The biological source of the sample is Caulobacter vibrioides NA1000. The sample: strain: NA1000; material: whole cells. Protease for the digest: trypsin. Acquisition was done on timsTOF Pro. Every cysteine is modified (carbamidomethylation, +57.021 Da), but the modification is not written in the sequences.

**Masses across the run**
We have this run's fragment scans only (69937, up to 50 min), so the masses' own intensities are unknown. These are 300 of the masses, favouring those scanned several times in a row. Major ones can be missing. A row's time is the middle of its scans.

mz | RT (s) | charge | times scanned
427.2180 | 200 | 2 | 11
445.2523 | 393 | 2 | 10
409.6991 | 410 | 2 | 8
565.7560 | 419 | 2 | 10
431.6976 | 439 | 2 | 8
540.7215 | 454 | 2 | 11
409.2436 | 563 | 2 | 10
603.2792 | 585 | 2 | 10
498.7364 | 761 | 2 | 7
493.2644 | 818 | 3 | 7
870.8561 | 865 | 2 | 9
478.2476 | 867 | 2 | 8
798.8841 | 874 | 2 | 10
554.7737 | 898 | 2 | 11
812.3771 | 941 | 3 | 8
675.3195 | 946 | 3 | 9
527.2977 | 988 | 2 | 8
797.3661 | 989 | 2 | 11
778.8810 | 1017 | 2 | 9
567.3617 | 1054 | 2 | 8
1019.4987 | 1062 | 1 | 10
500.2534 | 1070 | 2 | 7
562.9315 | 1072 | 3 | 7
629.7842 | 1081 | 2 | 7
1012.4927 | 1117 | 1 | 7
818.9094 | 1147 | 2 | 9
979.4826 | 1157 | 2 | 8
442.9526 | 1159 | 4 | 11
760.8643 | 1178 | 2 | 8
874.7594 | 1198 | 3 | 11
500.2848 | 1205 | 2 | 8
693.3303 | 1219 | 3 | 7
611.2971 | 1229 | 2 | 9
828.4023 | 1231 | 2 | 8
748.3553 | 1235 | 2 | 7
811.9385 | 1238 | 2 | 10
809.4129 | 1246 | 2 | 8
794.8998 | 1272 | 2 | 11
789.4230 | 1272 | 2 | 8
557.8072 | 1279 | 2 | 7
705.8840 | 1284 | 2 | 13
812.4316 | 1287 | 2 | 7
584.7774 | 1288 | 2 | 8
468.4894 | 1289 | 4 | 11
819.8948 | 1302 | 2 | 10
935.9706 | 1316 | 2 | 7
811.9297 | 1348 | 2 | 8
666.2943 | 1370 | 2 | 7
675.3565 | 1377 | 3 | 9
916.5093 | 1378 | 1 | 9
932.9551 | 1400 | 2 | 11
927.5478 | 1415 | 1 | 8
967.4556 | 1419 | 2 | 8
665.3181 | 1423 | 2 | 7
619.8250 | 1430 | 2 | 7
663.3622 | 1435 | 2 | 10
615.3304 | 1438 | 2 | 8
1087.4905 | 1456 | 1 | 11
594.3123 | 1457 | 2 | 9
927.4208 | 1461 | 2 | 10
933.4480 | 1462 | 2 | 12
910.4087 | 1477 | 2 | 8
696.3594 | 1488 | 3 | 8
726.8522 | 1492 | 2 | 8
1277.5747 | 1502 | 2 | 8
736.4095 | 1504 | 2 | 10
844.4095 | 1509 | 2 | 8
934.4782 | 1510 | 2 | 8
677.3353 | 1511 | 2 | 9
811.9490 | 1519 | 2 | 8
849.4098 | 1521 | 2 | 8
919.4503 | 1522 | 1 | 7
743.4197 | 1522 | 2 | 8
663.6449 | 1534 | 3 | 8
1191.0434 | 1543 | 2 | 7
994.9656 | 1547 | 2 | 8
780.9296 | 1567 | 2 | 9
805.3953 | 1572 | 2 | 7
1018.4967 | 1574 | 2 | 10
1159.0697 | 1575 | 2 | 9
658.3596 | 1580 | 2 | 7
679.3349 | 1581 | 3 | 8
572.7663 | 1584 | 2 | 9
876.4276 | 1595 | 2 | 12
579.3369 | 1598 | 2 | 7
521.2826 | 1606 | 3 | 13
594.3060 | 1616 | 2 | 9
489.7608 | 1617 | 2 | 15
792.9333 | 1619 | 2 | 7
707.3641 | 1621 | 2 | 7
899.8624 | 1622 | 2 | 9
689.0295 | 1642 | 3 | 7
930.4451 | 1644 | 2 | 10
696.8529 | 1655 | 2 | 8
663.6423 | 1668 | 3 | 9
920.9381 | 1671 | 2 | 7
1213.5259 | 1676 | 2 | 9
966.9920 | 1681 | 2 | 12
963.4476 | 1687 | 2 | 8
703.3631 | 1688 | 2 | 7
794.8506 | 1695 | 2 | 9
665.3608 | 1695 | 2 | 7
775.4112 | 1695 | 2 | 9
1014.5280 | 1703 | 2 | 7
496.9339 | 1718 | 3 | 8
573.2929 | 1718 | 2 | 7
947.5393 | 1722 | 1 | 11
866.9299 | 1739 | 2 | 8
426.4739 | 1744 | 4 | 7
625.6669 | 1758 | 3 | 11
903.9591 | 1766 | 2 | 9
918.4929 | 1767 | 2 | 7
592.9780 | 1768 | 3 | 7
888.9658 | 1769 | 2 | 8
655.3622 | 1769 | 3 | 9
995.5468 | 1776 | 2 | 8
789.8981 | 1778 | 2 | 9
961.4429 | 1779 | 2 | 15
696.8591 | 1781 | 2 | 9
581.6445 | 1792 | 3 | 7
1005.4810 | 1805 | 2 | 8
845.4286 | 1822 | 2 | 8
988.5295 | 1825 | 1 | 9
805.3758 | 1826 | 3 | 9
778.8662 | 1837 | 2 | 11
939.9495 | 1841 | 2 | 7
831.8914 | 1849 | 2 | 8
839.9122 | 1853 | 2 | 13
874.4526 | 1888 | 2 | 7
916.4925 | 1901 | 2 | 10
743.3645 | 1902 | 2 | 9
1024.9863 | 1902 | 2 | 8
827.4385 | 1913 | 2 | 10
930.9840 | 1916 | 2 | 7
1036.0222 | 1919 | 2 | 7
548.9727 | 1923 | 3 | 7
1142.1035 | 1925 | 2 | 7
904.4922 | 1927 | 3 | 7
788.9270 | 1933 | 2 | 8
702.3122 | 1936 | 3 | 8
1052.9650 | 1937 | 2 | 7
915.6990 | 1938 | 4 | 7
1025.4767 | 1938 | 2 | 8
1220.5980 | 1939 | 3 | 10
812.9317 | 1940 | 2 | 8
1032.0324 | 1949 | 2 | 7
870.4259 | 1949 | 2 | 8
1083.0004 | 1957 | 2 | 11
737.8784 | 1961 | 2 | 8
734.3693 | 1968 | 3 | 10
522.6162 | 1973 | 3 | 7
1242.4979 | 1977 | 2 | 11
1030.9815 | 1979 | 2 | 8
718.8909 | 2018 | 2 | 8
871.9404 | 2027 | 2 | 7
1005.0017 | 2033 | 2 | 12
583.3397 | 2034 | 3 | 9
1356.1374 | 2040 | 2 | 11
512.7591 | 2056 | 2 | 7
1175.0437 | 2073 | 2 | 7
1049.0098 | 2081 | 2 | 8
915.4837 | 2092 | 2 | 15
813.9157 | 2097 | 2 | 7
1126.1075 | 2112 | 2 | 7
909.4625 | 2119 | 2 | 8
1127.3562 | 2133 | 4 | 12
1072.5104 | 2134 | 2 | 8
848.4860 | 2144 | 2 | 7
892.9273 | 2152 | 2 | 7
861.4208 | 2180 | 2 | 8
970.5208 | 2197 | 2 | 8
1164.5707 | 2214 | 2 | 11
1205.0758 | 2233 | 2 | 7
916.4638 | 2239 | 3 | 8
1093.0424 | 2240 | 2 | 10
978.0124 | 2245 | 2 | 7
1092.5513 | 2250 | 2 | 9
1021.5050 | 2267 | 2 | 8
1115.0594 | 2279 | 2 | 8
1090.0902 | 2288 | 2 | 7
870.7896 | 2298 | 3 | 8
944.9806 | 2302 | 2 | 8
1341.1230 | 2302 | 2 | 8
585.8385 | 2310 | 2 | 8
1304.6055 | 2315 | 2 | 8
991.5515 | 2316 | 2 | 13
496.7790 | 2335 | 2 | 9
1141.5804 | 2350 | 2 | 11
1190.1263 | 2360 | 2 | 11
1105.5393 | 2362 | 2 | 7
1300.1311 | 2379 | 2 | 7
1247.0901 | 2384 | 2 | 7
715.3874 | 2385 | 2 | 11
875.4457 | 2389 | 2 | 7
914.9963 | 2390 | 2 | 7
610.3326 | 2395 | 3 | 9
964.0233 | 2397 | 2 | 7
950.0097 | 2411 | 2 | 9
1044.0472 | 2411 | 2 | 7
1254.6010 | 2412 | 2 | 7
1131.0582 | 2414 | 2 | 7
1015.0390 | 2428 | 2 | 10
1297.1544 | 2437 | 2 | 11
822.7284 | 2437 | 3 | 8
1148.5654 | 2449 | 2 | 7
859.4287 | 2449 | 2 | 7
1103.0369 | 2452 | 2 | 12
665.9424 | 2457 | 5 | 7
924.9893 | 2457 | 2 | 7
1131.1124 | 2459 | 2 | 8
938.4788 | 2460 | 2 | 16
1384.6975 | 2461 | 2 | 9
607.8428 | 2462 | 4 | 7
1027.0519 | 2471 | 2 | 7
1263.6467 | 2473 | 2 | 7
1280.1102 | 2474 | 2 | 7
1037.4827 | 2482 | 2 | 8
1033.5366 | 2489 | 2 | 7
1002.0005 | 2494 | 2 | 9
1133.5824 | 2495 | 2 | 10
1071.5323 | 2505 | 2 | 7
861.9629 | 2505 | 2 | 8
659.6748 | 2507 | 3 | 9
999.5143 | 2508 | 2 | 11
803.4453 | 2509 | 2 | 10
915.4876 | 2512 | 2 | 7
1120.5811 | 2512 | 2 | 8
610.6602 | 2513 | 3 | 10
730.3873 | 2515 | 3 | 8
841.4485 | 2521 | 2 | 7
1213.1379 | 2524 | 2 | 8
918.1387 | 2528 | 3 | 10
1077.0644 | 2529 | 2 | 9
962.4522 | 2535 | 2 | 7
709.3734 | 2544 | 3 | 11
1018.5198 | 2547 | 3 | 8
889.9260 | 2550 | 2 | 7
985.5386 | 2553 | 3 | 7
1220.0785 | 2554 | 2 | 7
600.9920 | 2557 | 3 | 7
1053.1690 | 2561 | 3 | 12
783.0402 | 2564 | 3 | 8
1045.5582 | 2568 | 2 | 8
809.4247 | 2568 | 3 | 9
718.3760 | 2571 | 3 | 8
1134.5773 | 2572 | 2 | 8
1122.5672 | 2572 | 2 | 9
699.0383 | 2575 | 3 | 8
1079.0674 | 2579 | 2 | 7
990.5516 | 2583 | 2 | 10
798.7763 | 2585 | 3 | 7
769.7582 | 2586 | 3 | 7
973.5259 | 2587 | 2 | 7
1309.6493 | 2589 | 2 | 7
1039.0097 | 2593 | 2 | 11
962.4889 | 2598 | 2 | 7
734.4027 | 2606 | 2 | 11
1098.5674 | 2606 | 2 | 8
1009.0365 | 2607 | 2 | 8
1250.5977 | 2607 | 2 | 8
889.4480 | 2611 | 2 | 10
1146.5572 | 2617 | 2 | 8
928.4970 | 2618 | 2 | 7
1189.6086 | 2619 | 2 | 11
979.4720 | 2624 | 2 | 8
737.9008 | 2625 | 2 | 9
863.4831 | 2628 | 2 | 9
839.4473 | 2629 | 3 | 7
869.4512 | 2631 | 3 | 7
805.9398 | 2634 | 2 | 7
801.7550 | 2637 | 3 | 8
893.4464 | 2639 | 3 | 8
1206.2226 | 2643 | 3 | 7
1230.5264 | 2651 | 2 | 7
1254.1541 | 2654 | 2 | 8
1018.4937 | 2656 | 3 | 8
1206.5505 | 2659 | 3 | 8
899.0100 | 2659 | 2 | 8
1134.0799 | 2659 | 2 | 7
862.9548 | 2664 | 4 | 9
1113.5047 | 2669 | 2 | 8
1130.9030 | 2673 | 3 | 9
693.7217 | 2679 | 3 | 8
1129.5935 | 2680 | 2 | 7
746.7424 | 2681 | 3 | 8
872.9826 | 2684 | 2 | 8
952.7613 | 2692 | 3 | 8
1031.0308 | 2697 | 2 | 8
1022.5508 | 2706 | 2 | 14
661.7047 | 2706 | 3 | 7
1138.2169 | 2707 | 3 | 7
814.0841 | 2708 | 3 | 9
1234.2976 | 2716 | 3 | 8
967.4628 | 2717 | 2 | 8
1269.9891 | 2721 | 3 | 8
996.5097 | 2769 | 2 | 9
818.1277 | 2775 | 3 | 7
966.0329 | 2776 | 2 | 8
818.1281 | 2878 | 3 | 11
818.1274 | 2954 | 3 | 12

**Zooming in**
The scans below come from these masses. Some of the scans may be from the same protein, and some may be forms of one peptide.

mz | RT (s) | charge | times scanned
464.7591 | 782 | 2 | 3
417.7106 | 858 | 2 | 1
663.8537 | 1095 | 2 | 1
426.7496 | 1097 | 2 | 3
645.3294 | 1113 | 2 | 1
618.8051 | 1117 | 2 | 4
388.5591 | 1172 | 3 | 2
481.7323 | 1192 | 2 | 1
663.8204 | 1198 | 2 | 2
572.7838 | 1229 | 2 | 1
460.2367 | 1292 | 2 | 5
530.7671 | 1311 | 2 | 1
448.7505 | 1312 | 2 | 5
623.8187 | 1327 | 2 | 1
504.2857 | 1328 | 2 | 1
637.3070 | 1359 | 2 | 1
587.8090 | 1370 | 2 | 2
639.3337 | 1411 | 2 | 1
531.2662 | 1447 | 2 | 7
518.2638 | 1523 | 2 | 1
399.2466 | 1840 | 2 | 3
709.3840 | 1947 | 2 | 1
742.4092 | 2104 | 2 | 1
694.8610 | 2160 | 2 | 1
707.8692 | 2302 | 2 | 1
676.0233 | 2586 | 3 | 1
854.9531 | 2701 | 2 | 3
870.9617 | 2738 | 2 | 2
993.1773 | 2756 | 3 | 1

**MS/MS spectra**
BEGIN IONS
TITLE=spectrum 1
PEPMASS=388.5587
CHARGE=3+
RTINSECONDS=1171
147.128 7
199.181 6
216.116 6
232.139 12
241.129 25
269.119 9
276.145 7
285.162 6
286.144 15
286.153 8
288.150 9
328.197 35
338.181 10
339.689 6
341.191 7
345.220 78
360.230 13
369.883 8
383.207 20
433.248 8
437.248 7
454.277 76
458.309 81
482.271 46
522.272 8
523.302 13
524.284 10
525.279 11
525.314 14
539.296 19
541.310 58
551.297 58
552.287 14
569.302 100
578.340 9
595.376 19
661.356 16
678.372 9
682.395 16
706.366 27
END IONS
ID: REPVSHIIGR, probability 0.99
Source protein: Release factor glutamine methyltransferase (prmC, Q9A9T7)
Labelled peaks: 569.30 b5, 458.31 y4, 345.22 y3, 454.28 a4, 541.31 a5, 551.30 b5-H2O, 482.27 b4, 328.20 y3-NH3, 706.37 b6, 383.21 b3, 595.38 y5, 682.40 y6, 552.29 b5-NH3, 232.14 y2, 338.18 internal-SHI, 578.34 y5-NH3, 678.37 a6, 286.15 b2, 437.25 internal-VSHI

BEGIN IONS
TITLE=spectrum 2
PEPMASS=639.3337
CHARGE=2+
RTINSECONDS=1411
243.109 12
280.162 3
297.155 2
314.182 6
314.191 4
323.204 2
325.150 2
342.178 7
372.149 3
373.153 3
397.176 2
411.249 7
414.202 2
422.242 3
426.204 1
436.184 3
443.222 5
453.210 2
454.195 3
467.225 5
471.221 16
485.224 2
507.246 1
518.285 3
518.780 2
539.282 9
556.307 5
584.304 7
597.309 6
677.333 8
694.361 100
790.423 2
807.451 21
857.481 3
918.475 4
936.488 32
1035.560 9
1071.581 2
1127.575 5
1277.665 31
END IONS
ID: GGQVELPGEHVR, probability 0.99
Source protein: Flagellar biosynthesis protein FlhA (flhA, Q03845)
Labelled peaks: 694.36 y6, 936.49 y8, 1277.67 p, 807.45 y7, 471.22 b5, 243.11 b3, 1035.56 y9, 677.33 y6-NH3, 342.18 b4, 411.25 y3, 584.30 b6, 314.18 a4, 597.31 y5, 556.31 a6, 443.22 a5, 918.48 y8-H2O, 518.29 y9(2+), 454.20 b5-NH3, 453.21 b5-H2O, 790.42 y7-NH3, 414.20 internal-GQVE, 325.15 b4-NH3

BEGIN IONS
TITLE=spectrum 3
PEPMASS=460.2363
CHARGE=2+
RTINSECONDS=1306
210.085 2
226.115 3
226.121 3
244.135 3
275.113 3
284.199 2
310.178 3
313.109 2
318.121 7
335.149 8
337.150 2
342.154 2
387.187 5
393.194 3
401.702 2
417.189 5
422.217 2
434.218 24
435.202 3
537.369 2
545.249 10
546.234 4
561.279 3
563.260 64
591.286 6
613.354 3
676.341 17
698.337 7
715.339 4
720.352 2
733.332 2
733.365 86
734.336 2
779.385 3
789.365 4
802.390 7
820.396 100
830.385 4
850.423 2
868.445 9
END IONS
ID: VSGIEVCR, probability 0.99
Source protein: Phosphate regulon transcriptional regulatory protein PhoB (phoB, A0A0H3C4Z4)
Labelled peaks: 820.40 y7, 733.37 y6, 563.26 y4, 434.22 y3, 676.34 y5, 545.25 y4-H2O, 335.15 y2, 318.12 y2-NH3, 802.39 y7-H2O, 387.19 internal-SGIE, 417.19 y3-NH3, 546.23 y4-NH3, 226.12 b3-H2O

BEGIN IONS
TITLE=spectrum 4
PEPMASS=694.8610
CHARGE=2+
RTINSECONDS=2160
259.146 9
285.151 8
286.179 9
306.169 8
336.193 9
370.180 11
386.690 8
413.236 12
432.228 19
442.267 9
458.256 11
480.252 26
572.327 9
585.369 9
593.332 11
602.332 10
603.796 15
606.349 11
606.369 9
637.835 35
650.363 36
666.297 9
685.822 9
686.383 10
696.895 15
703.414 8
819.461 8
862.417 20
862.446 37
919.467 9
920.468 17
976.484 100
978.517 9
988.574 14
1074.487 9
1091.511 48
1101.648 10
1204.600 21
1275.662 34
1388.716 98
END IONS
ID: LALDGGPDGLAAYR, probability 0.99
Source protein: Release factor glutamine methyltransferase (prmC, Q9A9T7)
Labelled peaks: 976.48 y10, 1388.72 p, 1091.51 y11, 862.45 y8, 650.36 y6, 480.25 y4, 1204.60 y12, 413.24 b4, 593.33 y5, 919.47 y9, 1074.49 y11-NH3

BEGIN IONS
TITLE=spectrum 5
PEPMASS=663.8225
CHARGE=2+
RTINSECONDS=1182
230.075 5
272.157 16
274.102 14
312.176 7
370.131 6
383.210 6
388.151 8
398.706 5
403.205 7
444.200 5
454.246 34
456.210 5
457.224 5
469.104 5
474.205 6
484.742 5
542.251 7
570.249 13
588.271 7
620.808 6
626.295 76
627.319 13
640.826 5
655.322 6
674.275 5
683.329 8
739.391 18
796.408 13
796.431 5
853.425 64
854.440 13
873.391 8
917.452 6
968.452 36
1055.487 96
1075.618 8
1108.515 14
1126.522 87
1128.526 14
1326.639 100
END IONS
ID: SIASDGGIGDAAHR, probability 0.99
Source protein: Lysozyme family protein (CCNA_00583, A0A0H3C654)
Labelled peaks: 1326.64 p, 1055.49 y11, 1126.52 y12, 626.30 y6, 853.43 y9, 968.45 y10, 454.25 y4, 739.39 y7, 272.16 b3, 274.10 internal-ASD, 1108.52 y12-H2O, 570.25 b7-H2O, 796.41 y8, 683.33 b8-H2O, 873.39 b10, 312.18 y2, 588.27 b7, 383.21 y3, 655.32 p-NH3(2+), 456.21 b5-H2O, 230.08 internal-DGG, 398.71 y8(2+)

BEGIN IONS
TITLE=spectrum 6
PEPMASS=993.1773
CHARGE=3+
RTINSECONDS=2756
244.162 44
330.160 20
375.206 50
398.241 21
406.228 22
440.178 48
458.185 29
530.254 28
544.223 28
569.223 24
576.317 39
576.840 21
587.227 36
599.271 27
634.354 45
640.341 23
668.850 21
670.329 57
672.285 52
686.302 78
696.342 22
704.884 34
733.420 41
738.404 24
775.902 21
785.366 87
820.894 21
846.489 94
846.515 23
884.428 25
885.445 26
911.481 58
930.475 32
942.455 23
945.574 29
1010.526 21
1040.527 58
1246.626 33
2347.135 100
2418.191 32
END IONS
ID: DEVAEQLVGVSAASAAASAFGSLSSALLMPK, probability 0.90
Source protein: Pole-organizing protein popZ (popZ, A0A0H3C7Y4)
Labelled peaks: 846.49 y8, 785.37 b7, 1040.53 b10, 672.29 b6, 375.21 y3, 244.16 y2, 704.88 y14(2+), 544.22 b5, 884.43 b8, 398.24 internal-QLVG, 1010.53 y22-NH3(2+), 775.90 y16(2+)

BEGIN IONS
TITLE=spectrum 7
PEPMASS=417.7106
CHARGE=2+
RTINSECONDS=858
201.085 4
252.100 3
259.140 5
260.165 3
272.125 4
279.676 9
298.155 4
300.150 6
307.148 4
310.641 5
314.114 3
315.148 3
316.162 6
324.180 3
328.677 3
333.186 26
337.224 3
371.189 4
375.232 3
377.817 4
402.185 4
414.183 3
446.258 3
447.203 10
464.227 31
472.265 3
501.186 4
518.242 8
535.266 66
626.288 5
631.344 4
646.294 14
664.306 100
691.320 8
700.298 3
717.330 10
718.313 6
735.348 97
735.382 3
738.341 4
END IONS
ID: VAEAMGTR, probability 0.99
Source protein: UDP-glucose 6-dehydrogenase (CCNA_02464, A0A0H3C951)
Labelled peaks: 664.31 y6, 735.35 y7, 535.27 y5, 464.23 y4, 333.19 y3, 646.29 y6-H2O, 717.33 y7-H2O, 447.20 y4-NH3, 518.24 y5-NH3, 316.16 y3-NH3, 300.15 b3, 718.31 y7-NH3, 259.14 y2-NH3, 201.09 internal-AE, 371.19 b4, 272.13 internal-AEA

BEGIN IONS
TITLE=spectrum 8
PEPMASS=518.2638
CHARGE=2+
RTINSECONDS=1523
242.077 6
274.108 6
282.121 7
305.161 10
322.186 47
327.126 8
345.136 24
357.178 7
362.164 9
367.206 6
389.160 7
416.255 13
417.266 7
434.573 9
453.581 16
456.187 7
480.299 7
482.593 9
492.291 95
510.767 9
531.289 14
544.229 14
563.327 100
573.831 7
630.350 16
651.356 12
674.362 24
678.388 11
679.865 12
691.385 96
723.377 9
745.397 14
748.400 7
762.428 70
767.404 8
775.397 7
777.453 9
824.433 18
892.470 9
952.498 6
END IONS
ID: SGEAQAGIFR, probability 0.99
Source protein: Ribosomal RNA large subunit methyltransferase J (rlmJ, A0A0H3C6L3)
Labelled peaks: 563.33 y5, 691.39 y6, 492.29 y4, 762.43 y7, 322.19 y2, 345.14 b4, 674.36 y6-NH3, 544.23 b6, 745.40 y7-NH3, 305.16 y2-NH3, 327.13 b4-H2O, 274.11 b3

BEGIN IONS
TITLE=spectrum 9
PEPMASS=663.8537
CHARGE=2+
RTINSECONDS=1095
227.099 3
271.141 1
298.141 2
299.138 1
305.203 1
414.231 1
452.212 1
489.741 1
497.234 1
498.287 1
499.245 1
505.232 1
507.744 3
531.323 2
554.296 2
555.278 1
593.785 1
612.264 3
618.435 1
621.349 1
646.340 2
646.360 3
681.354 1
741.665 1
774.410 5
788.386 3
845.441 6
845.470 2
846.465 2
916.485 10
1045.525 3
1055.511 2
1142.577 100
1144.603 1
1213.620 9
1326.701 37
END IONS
ID: no peptide assigned

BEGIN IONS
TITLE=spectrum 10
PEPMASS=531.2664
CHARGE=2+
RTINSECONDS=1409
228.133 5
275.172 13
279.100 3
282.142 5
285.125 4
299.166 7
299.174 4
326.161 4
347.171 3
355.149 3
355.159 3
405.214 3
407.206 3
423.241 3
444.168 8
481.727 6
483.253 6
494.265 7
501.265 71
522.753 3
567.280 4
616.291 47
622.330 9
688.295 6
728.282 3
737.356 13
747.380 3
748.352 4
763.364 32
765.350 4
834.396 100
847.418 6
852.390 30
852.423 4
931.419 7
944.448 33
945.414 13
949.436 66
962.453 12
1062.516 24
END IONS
ID: VQAFDPEGAK, probability 0.99
Source protein: UDP-glucose 6-dehydrogenase (CCNA_02464, A0A0H3C951)
Labelled peaks: 834.40 y8, 501.27 y5, 616.29 y6, 944.45 y9-H2O, 763.36 y7, 275.17 y3, 962.45 y9, 481.73 y9(2+), 483.25 y5-H2O, 228.13 b2, 282.14 b3-NH3, 299.17 b3, 347.17 internal-QAF, 355.16 internal-PEGA, 522.75 p-NH3(2+)

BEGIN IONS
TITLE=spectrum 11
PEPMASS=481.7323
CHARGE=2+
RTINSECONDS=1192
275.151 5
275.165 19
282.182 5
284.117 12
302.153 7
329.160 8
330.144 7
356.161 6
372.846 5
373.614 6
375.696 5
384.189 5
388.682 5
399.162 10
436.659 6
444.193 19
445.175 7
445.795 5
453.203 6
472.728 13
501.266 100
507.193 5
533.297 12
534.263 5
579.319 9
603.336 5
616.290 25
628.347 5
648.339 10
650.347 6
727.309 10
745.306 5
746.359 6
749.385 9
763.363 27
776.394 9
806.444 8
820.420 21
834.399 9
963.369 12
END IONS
Compared with scan 10, the neutral mass is about 99.07 Da lighter. Recurring here: that scan's y5, y6, y7 and y8.
ID: QAFDPEGAK, probability 0.99
Source protein: UDP-glucose 6-dehydrogenase (CCNA_02464, A0A0H3C951)
Labelled peaks: 501.27 y5, 763.36 y7, 616.29 y6, 444.19 b4-H2O, 472.73 p-H2O(2+), 727.31 b7-H2O, 834.40 y8, 329.16 b3-H2O, 445.18 b4-NH3, 330.14 b3-NH3, 745.31 b7

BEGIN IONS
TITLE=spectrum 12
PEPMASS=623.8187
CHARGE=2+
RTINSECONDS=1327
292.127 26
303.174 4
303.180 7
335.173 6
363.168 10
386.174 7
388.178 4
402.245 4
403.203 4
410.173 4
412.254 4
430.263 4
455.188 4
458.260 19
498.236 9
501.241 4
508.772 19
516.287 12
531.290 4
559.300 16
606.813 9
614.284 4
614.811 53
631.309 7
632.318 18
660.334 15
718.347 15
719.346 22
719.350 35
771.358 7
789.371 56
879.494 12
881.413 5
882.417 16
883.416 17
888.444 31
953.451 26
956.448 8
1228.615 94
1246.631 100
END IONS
ID: ETKVEEEVQR, probability 0.99
Source protein: Pole-organizing protein popZ (popZ, A0A0H3C7Y4)
Labelled peaks: 1246.63 p, 789.37 y6, 614.81 p-H2O(2+), 888.44 y7, 508.77 y8(2+), 458.26 b4, 559.30 y9(2+), 660.33 y5, 771.36 y6-H2O, 303.18 y2, 531.29 y4, 402.25 y3

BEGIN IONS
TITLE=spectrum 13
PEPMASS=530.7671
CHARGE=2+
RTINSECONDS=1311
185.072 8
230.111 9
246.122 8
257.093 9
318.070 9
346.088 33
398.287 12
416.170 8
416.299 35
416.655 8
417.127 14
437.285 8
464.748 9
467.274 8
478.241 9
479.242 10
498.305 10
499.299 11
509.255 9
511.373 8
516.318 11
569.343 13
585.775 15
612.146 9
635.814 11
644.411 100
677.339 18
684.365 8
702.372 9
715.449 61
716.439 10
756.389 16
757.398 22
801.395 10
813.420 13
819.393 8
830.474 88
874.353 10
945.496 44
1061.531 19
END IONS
ID: DDDADLLRK, probability 0.99
Source protein: Ribosomal RNA large subunit methyltransferase J (rlmJ, A0A0H3C6L3)
Labelled peaks: 644.41 y5, 830.47 y7, 715.45 y6, 945.50 y8, 416.30 y3, 346.09 b3, 417.13 b4, 398.29 y3-H2O, 498.31 internal-DLLR, 464.75 y8-NH3(2+), 511.37 y4-H2O

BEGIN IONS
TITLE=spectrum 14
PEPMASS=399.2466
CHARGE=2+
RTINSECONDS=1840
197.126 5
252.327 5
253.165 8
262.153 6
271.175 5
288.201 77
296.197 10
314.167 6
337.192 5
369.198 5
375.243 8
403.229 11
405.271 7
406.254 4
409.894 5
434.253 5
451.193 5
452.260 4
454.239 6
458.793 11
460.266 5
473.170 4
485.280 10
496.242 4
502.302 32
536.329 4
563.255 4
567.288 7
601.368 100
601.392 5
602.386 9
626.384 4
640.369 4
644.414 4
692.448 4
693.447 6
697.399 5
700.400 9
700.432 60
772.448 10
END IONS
ID: PVVVDLR, probability 0.99
Source protein: UDP-glucose 6-dehydrogenase (CCNA_02464, A0A0H3C951)
Labelled peaks: 601.37 y5, 288.20 y2, 700.43 y6, 502.30 y4, 403.23 y3, 485.28 y4-NH3, 296.20 b3, 314.17 internal-VVD, 197.13 b2, 271.18 y2-NH3

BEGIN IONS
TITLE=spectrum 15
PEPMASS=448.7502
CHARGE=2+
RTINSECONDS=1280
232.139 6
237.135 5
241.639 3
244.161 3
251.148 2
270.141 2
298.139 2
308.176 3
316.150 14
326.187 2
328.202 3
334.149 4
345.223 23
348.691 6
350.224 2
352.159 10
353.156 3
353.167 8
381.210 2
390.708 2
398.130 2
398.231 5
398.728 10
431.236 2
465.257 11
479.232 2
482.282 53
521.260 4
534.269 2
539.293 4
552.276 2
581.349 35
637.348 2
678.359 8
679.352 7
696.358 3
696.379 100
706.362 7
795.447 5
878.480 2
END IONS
ID: TVDVHIGR, probability 0.99
Source protein: Phosphate regulon transcriptional regulatory protein PhoB (phoB, A0A0H3C4Z4)
Labelled peaks: 696.38 y6, 482.28 y4, 581.35 y5, 345.22 y3, 316.15 b3, 465.26 y4-NH3, 352.16 internal-DVH, 678.36 y6-H2O, 679.35 y6-NH3, 348.69 y6(2+), 232.14 y2, 237.14 internal-VH, 795.45 y7, 251.15 internal-HI, 534.27 b5-H2O, 552.28 b5, 298.14 b3-H2O

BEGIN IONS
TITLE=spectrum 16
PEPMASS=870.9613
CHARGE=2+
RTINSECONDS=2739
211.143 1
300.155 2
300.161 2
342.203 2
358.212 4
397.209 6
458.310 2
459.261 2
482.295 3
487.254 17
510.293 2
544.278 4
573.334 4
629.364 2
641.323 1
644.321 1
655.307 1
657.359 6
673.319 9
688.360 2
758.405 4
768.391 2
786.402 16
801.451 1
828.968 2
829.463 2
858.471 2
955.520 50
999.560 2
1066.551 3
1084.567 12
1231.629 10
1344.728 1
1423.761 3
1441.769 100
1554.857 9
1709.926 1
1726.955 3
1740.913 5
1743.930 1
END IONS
ID: GEIPIFEPGLDDLVAR, probability 0.99
Source protein: UDP-glucose 6-dehydrogenase (CCNA_02464, A0A0H3C951)
Labelled peaks: 1441.77 y13, 955.52 y9, 487.25 internal-PIFE, 786.40 b7, 1084.57 y10, 1231.63 y11, 1554.86 y14, 657.36 b6, 397.21 b4, 1740.91 p, 358.21 internal-PIF, 758.41 a7, 573.33 y5, 1423.76 y13-H2O, 482.30 a5, 1066.55 y10-H2O, 510.29 b5, 458.31 y4, 629.36 a6, 688.36 y6, 858.47 y8, 300.16 b3, 768.39 b7-H2O, 801.45 y7, 1344.73 y12, 211.14 internal-IP

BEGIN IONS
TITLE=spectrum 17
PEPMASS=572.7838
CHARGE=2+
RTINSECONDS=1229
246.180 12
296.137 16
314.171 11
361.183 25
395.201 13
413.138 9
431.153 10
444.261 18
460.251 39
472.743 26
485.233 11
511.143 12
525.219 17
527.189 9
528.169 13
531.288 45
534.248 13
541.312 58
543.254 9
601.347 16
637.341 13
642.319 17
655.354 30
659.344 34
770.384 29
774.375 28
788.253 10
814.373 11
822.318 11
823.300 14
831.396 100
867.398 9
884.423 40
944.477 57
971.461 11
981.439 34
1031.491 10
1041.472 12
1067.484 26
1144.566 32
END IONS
ID: AELGDQAVADR, probability 0.99
Source protein: Proline hydroxylase (CCNA_02573, A0A0H3C9F8)
Labelled peaks: 831.40 y8, 944.48 y9, 531.29 y5, 460.25 y4, 659.34 y6, 1144.57 p, 774.38 y7, 472.74 y9(2+), 361.18 y3, 642.32 y6-NH3, 814.37 y8-NH3, 314.17 b3

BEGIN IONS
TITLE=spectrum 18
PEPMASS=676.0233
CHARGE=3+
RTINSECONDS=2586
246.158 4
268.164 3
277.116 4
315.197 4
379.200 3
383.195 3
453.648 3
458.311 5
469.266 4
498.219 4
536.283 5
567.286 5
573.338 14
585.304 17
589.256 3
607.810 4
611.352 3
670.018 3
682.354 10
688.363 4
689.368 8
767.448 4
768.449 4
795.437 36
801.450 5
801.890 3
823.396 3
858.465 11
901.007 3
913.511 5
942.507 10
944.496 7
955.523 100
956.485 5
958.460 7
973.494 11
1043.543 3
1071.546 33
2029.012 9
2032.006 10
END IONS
Relative to scan 16, the neutral mass is about 285.14 Da heavier. Recurring here: that scan's y4, y5, y6, y7, y8 and y9. Shifted by that mass: scan 16's b3 to 585.30 (b5 here), b4 to 682.35 (b6 here), b5 to 795.44 (b7 here), b6 to 942.51 (b8 here), b7 to 1071.55 (b9 here).
ID: ERGEIPIFEPGLDDLVAR, probability 0.99
Source protein: UDP-glucose 6-dehydrogenase (CCNA_02464, A0A0H3C951)
Labelled peaks: 955.52 y9, 795.44 b7, 1071.55 b9, 585.30 b5, 573.34 y5, 858.47 y8, 942.51 b8, 682.35 b6, 536.28 b9(2+), 567.29 b5-H2O, 801.45 y7, 458.31 y4, 607.81 y11-NH3(2+), 498.22 internal-PGLDD, 469.27 y9-H2O(2+), 688.36 y6, 767.45 a7, 246.16 y2, 383.20 internal-PGLD, 268.16 internal-PGL, 670.02 p-H2O(3+)

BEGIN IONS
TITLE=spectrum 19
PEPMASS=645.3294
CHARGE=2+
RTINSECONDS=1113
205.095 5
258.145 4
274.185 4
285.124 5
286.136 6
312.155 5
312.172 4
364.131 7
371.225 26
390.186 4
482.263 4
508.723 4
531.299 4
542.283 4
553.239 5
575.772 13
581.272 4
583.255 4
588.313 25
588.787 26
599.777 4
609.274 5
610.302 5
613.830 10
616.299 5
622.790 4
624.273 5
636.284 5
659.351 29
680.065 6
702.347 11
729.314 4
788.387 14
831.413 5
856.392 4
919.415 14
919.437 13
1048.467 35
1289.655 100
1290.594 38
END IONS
ID: IKEMEAGAGEVR, probability 0.99
Source protein: Flagellar biosynthesis protein FlhA (flhA, Q03845)
Labelled peaks: 1289.66 p, 1048.47 y10, 659.35 y7, 371.23 b3, 588.79 y11(2+), 588.31 y6, 788.39 y8, 919.44 y9, 702.35 b6, 274.19 y2, 531.30 y5

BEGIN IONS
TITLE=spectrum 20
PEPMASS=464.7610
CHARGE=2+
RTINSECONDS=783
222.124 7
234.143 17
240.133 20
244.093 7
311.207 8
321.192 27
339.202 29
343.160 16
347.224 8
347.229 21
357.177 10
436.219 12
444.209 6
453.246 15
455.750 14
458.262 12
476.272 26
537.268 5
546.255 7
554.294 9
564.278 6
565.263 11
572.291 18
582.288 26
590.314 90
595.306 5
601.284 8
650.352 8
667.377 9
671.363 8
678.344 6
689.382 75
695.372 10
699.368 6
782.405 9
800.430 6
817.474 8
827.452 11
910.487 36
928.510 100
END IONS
ID: unknown

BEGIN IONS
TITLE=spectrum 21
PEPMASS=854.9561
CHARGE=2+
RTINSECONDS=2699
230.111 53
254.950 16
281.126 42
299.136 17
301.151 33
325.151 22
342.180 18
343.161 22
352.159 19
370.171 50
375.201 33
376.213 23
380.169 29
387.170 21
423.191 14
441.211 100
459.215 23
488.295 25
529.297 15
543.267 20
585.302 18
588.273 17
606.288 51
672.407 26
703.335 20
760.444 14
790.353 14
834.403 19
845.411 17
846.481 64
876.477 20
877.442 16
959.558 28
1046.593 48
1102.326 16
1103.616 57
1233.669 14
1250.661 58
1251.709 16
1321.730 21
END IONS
ID: SAAASAFGSLSSALLMPK, probability 0.90
Source protein: Pole-organizing protein popZ (popZ, A0A0H3C7Y4)
Labelled peaks: 441.21 b6-H2O, 846.48 y8, 1250.66 y12, 1103.62 y11, 230.11 b3, 606.29 b7, 370.17 b5-H2O, 1046.59 y10, 375.20 y3, 301.15 b4, 959.56 y9, 672.41 y6, 488.30 y4, 459.22 b6, 1321.73 y13, 588.27 b7-H2O, 845.41 b10-H2O, 1233.67 y12-NH3

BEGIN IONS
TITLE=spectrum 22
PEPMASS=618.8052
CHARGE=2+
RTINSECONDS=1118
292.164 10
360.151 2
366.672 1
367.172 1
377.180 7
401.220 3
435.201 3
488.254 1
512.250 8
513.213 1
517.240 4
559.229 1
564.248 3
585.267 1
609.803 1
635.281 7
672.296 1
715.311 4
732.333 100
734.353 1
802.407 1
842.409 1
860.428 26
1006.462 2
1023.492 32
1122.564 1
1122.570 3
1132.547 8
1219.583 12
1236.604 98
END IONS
ID: NVYKPAEMER, probability 0.99
Source protein: UDP-glucose 6-dehydrogenase (CCNA_02464, A0A0H3C951)
Labelled peaks: 732.33 y6, 1236.60 p, 1023.49 y8, 860.43 y7, 292.16 internal-YK, 512.25 y8(2+), 635.28 y5, 377.18 b3, 715.31 y6-NH3, 564.25 y4, 435.20 y3, 1006.46 y8-NH3, 360.15 b3-NH3, 842.41 y7-H2O, 609.80 p-H2O(2+), 488.25 b4-NH3, 802.41 b7, 366.67 y6(2+), 1122.56 y9

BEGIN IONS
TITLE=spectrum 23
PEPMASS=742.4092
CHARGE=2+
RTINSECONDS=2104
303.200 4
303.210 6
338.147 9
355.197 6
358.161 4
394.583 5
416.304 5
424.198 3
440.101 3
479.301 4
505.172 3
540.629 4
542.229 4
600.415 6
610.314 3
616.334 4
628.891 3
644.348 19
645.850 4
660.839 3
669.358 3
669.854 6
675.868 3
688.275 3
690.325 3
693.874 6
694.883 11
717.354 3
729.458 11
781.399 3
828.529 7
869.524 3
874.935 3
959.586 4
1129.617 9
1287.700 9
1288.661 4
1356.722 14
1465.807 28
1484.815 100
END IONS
ID: PVGTGDEVEAIIRK, probability 0.99
Source protein: UDP-glucose 6-dehydrogenase (CCNA_02464, A0A0H3C951)
Labelled peaks: 644.35 y12(2+), 729.46 y6, 1129.62 y10, 1287.70 y12, 828.53 y7, 693.87 y13(2+), 600.42 y5, 303.21 y2, 355.20 b4, 416.30 y3, 358.16 internal-EVE, 669.36 b13(2+), 660.84 b13-NH3(2+)

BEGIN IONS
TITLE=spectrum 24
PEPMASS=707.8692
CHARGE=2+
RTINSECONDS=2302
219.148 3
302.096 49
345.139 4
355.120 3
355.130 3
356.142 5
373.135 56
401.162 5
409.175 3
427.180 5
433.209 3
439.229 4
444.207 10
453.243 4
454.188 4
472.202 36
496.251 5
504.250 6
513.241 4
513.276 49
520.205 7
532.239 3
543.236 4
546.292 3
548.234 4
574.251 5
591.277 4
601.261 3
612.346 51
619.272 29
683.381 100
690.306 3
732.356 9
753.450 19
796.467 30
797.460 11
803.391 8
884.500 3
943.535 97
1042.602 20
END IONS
ID: DADAVFIAVGTPT(-h2o)R, probability 0.45; else DADAVFIAVGT(-h2o)PTR, probability 0.45
These differ only in where the modification sits.
Source protein: UDP-glucose 6-dehydrogenase (CCNA_02464, A0A0H3C951)
Labelled peaks, taking the likeliest candidate: 683.38 y7, 943.54 y9, 373.14 b4, 612.35 y6, 513.28 y5, 302.10 b3, 472.20 b5, 796.47 y8, 619.27 b6, 1042.60 y10, 444.21 a5, 732.36 b7, 803.39 b8, 496.25 y5-NH3, 454.19 b5-H2O, 591.28 a6, 439.23 y4-NH3, 345.14 a4, 433.21 internal-DAVF, 355.12 b4-H2O, 601.26 b6-H2O

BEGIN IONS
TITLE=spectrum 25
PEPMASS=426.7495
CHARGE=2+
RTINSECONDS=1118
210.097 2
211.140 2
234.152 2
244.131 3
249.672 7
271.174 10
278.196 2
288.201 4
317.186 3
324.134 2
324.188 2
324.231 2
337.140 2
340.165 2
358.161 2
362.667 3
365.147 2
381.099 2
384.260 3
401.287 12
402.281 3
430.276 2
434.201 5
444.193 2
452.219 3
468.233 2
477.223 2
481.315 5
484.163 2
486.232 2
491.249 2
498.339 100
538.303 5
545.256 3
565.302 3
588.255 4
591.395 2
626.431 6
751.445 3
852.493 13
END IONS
ID: (ac)-SQPPILR, probability 0.70
Source protein: Proline hydroxylase (CCNA_02573, A0A0H3C9F8), if the peptide is right
Labelled peaks: 498.34 y4, 852.49 p, 401.29 y3, 271.17 y2-NH3, 249.67 y4(2+), 434.20 b4-H2O, 481.32 y4-NH3, 288.20 y2, 384.26 y3-NH3, 565.30 b5, 452.22 b4

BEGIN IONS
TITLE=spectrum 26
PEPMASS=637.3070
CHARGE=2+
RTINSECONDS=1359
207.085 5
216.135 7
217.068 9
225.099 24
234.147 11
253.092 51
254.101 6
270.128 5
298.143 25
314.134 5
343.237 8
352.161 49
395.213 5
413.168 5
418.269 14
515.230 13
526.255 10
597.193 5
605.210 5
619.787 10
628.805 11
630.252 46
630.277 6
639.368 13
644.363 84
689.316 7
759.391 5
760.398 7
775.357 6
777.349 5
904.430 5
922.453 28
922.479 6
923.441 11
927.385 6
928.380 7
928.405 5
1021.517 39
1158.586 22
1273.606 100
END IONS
ID: DHVYDPEAISK, probability 0.99
Source protein: Lysozyme family protein (CCNA_00583, A0A0H3C654)
Labelled peaks: 1273.61 p, 644.36 y6, 253.09 b2, 352.16 b3, 630.25 b5, 1021.52 y9, 922.45 y8, 225.10 a2, 1158.59 y10, 418.27 y4, 515.23 b4, 628.81 p-NH3(2+), 234.15 y2, 216.14 y2-H2O, 927.39 b8, 413.17 internal-DPEA, 904.43 y8-H2O, 759.39 y7

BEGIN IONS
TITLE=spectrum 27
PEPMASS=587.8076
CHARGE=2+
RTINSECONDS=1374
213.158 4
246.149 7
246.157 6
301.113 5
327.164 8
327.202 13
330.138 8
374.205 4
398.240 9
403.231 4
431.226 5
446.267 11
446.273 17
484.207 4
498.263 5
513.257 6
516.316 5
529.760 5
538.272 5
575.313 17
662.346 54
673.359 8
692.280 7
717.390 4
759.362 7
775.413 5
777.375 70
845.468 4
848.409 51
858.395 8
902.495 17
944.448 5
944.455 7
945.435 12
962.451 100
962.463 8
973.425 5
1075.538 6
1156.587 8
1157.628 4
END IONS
ID: VLNADSESIAR, probability 0.99
Source protein: Lysophospholipase L2 (CCNA_02336, A0A0H3CAE8)
Labelled peaks: 962.45 y9, 777.38 y7, 662.35 y6, 848.41 y8, 575.31 y5, 446.27 y4, 327.20 b3, 945.44 y9-NH3, 398.24 b4, 759.36 y7-H2O, 1075.54 y10, 246.16 y2, 538.27 y10(2+), 944.45 y9-H2O, 529.76 y10-NH3(2+), 301.11 internal-NAD, 213.16 b2

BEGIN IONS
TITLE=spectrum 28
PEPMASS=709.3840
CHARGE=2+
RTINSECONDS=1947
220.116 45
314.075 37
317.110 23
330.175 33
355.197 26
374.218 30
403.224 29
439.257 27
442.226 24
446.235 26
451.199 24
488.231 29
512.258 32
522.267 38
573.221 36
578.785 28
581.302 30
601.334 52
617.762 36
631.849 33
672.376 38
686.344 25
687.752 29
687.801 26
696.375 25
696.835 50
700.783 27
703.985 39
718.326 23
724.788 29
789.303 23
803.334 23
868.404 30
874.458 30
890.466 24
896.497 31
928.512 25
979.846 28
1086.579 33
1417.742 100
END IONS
ID: AFITGGAQGLGAAAGR, probability 0.90
Source protein: D-xylose 1-dehydrogenase (CCNA_00246, A0A0H3C5H2)
Labelled peaks: 672.38 y8, 1086.58 y13, 374.22 y4, 928.51 y11

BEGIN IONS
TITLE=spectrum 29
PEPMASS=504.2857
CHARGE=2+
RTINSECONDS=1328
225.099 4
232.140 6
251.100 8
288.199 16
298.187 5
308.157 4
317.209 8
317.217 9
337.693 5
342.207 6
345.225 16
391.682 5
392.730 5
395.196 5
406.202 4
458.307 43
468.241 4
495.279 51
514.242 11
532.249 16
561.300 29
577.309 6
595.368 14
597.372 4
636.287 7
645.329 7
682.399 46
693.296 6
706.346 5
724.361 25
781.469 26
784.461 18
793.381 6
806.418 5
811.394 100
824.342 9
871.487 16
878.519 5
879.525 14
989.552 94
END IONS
Relative to scan 1, the neutral mass is about 156.10 Da lighter. The peaks in common include that scan's y2, y3, y4, y5 and y6.
ID: EPVSHIIGR, probability 0.99
Source protein: Release factor glutamine methyltransferase (prmC, Q9A9T7)
Labelled peaks: 495.28 p-H2O(2+), 682.40 y6, 458.31 y4, 781.47 y7, 532.25 b5-H2O, 345.23 y3, 595.37 y5, 645.33 b6-H2O, 232.14 y2, 395.20 b4-H2O, 298.19 y5(2+), 878.52 y8, 308.16 b3-H2O

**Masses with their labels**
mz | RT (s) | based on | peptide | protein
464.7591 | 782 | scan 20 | unknown | -
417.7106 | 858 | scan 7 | VAEAMGTR | UDP-glucose 6-dehydrogenase (A0A0H3C951)
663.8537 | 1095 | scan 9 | unknown | -
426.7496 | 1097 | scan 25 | (ac)-SQPPILR (uncertain) | Proline hydroxylase (A0A0H3C9F8), if the peptide is right
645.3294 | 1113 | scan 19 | IKEMEAGAGEVR | flhA
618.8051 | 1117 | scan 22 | NVYKPAEMER | UDP-glucose 6-dehydrogenase (A0A0H3C951)
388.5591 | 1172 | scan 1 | REPVSHIIGR | prmC
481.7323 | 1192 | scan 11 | QAFDPEGAK | UDP-glucose 6-dehydrogenase (A0A0H3C951)
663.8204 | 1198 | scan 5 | SIASDGGIGDAAHR | Lysozyme family protein (A0A0H3C654)
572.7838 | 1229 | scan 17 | AELGDQAVADR | Proline hydroxylase (A0A0H3C9F8)
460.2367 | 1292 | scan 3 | VSGIEVCR | phoB
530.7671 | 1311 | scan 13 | DDDADLLRK | rlmJ
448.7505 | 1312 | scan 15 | TVDVHIGR | phoB
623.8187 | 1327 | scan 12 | ETKVEEEVQR | popZ
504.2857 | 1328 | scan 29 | EPVSHIIGR | prmC
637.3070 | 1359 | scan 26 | DHVYDPEAISK | Lysozyme family protein (A0A0H3C654)
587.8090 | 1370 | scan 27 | VLNADSESIAR | Lysophospholipase L2 (A0A0H3CAE8)
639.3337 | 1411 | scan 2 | GGQVELPGEHVR | flhA
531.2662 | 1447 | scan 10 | VQAFDPEGAK | UDP-glucose 6-dehydrogenase (A0A0H3C951)
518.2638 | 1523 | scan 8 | SGEAQAGIFR | rlmJ
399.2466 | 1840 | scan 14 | PVVVDLR | UDP-glucose 6-dehydrogenase (A0A0H3C951)
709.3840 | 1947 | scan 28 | AFITGGAQGLGAAAGR | D-xylose 1-dehydrogenase (A0A0H3C5H2)
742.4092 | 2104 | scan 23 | PVGTGDEVEAIIRK | UDP-glucose 6-dehydrogenase (A0A0H3C951)
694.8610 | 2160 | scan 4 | LALDGGPDGLAAYR | prmC
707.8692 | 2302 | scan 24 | DADAVFIAVGTPT(-h2o)R (site uncertain) | UDP-glucose 6-dehydrogenase (A0A0H3C951)
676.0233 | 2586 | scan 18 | ERGEIPIFEPGLDDLVAR | UDP-glucose 6-dehydrogenase (A0A0H3C951)
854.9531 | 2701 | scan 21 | SAAASAFGSLSSALLMPK | popZ
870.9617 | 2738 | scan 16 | GEIPIFEPGLDDLVAR | UDP-glucose 6-dehydrogenase (A0A0H3C951)
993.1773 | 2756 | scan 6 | DEVAEQLVGVSAASAAASAFGSLSSALLMPK | popZ

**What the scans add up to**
- Scans 1, 4 and 29: 3 peptides of Release factor glutamine methyltransferase (prmC, Q9A9T7). These scans cover residues 69-78 and 212-225 of its 289 residues.
- Scans 2 and 19: 2 peptides of Flagellar biosynthesis protein FlhA (flhA, Q03845). These scans cover residues 428-439 and 450-461 of its 700 residues.
- Scans 3 and 15: 2 peptides of Phosphate regulon transcriptional regulatory protein PhoB (phoB, A0A0H3C4Z4). These scans cover residues 59-66 and 194-201 of its 230 residues.
- Scans 5 and 26: 2 peptides of Lysozyme family protein (CCNA_00583, A0A0H3C654). These scans cover residues 67-80 and 424-434 of its 455 residues.
- Scans 6, 12 and 21: 3 peptides of Pole-organizing protein popZ (popZ, A0A0H3C7Y4). These scans cover residues 101-131 and 161-170 of its 177 residues.
- Scans 7, 10, 11, 14, 16, 18, 22, 23 and 24: 9 peptides of UDP-glucose 6-dehydrogenase (CCNA_02464, A0A0H3C951). These scans cover residues 40-57, 76-89, 124-137, 303-310, 350-359 and 408-424 of its 435 residues.
- Scans 8 and 13: 2 peptides of Ribosomal RNA large subunit methyltransferase J (rlmJ, A0A0H3C6L3). These scans cover residues 57-66 and 120-128 of its 273 residues.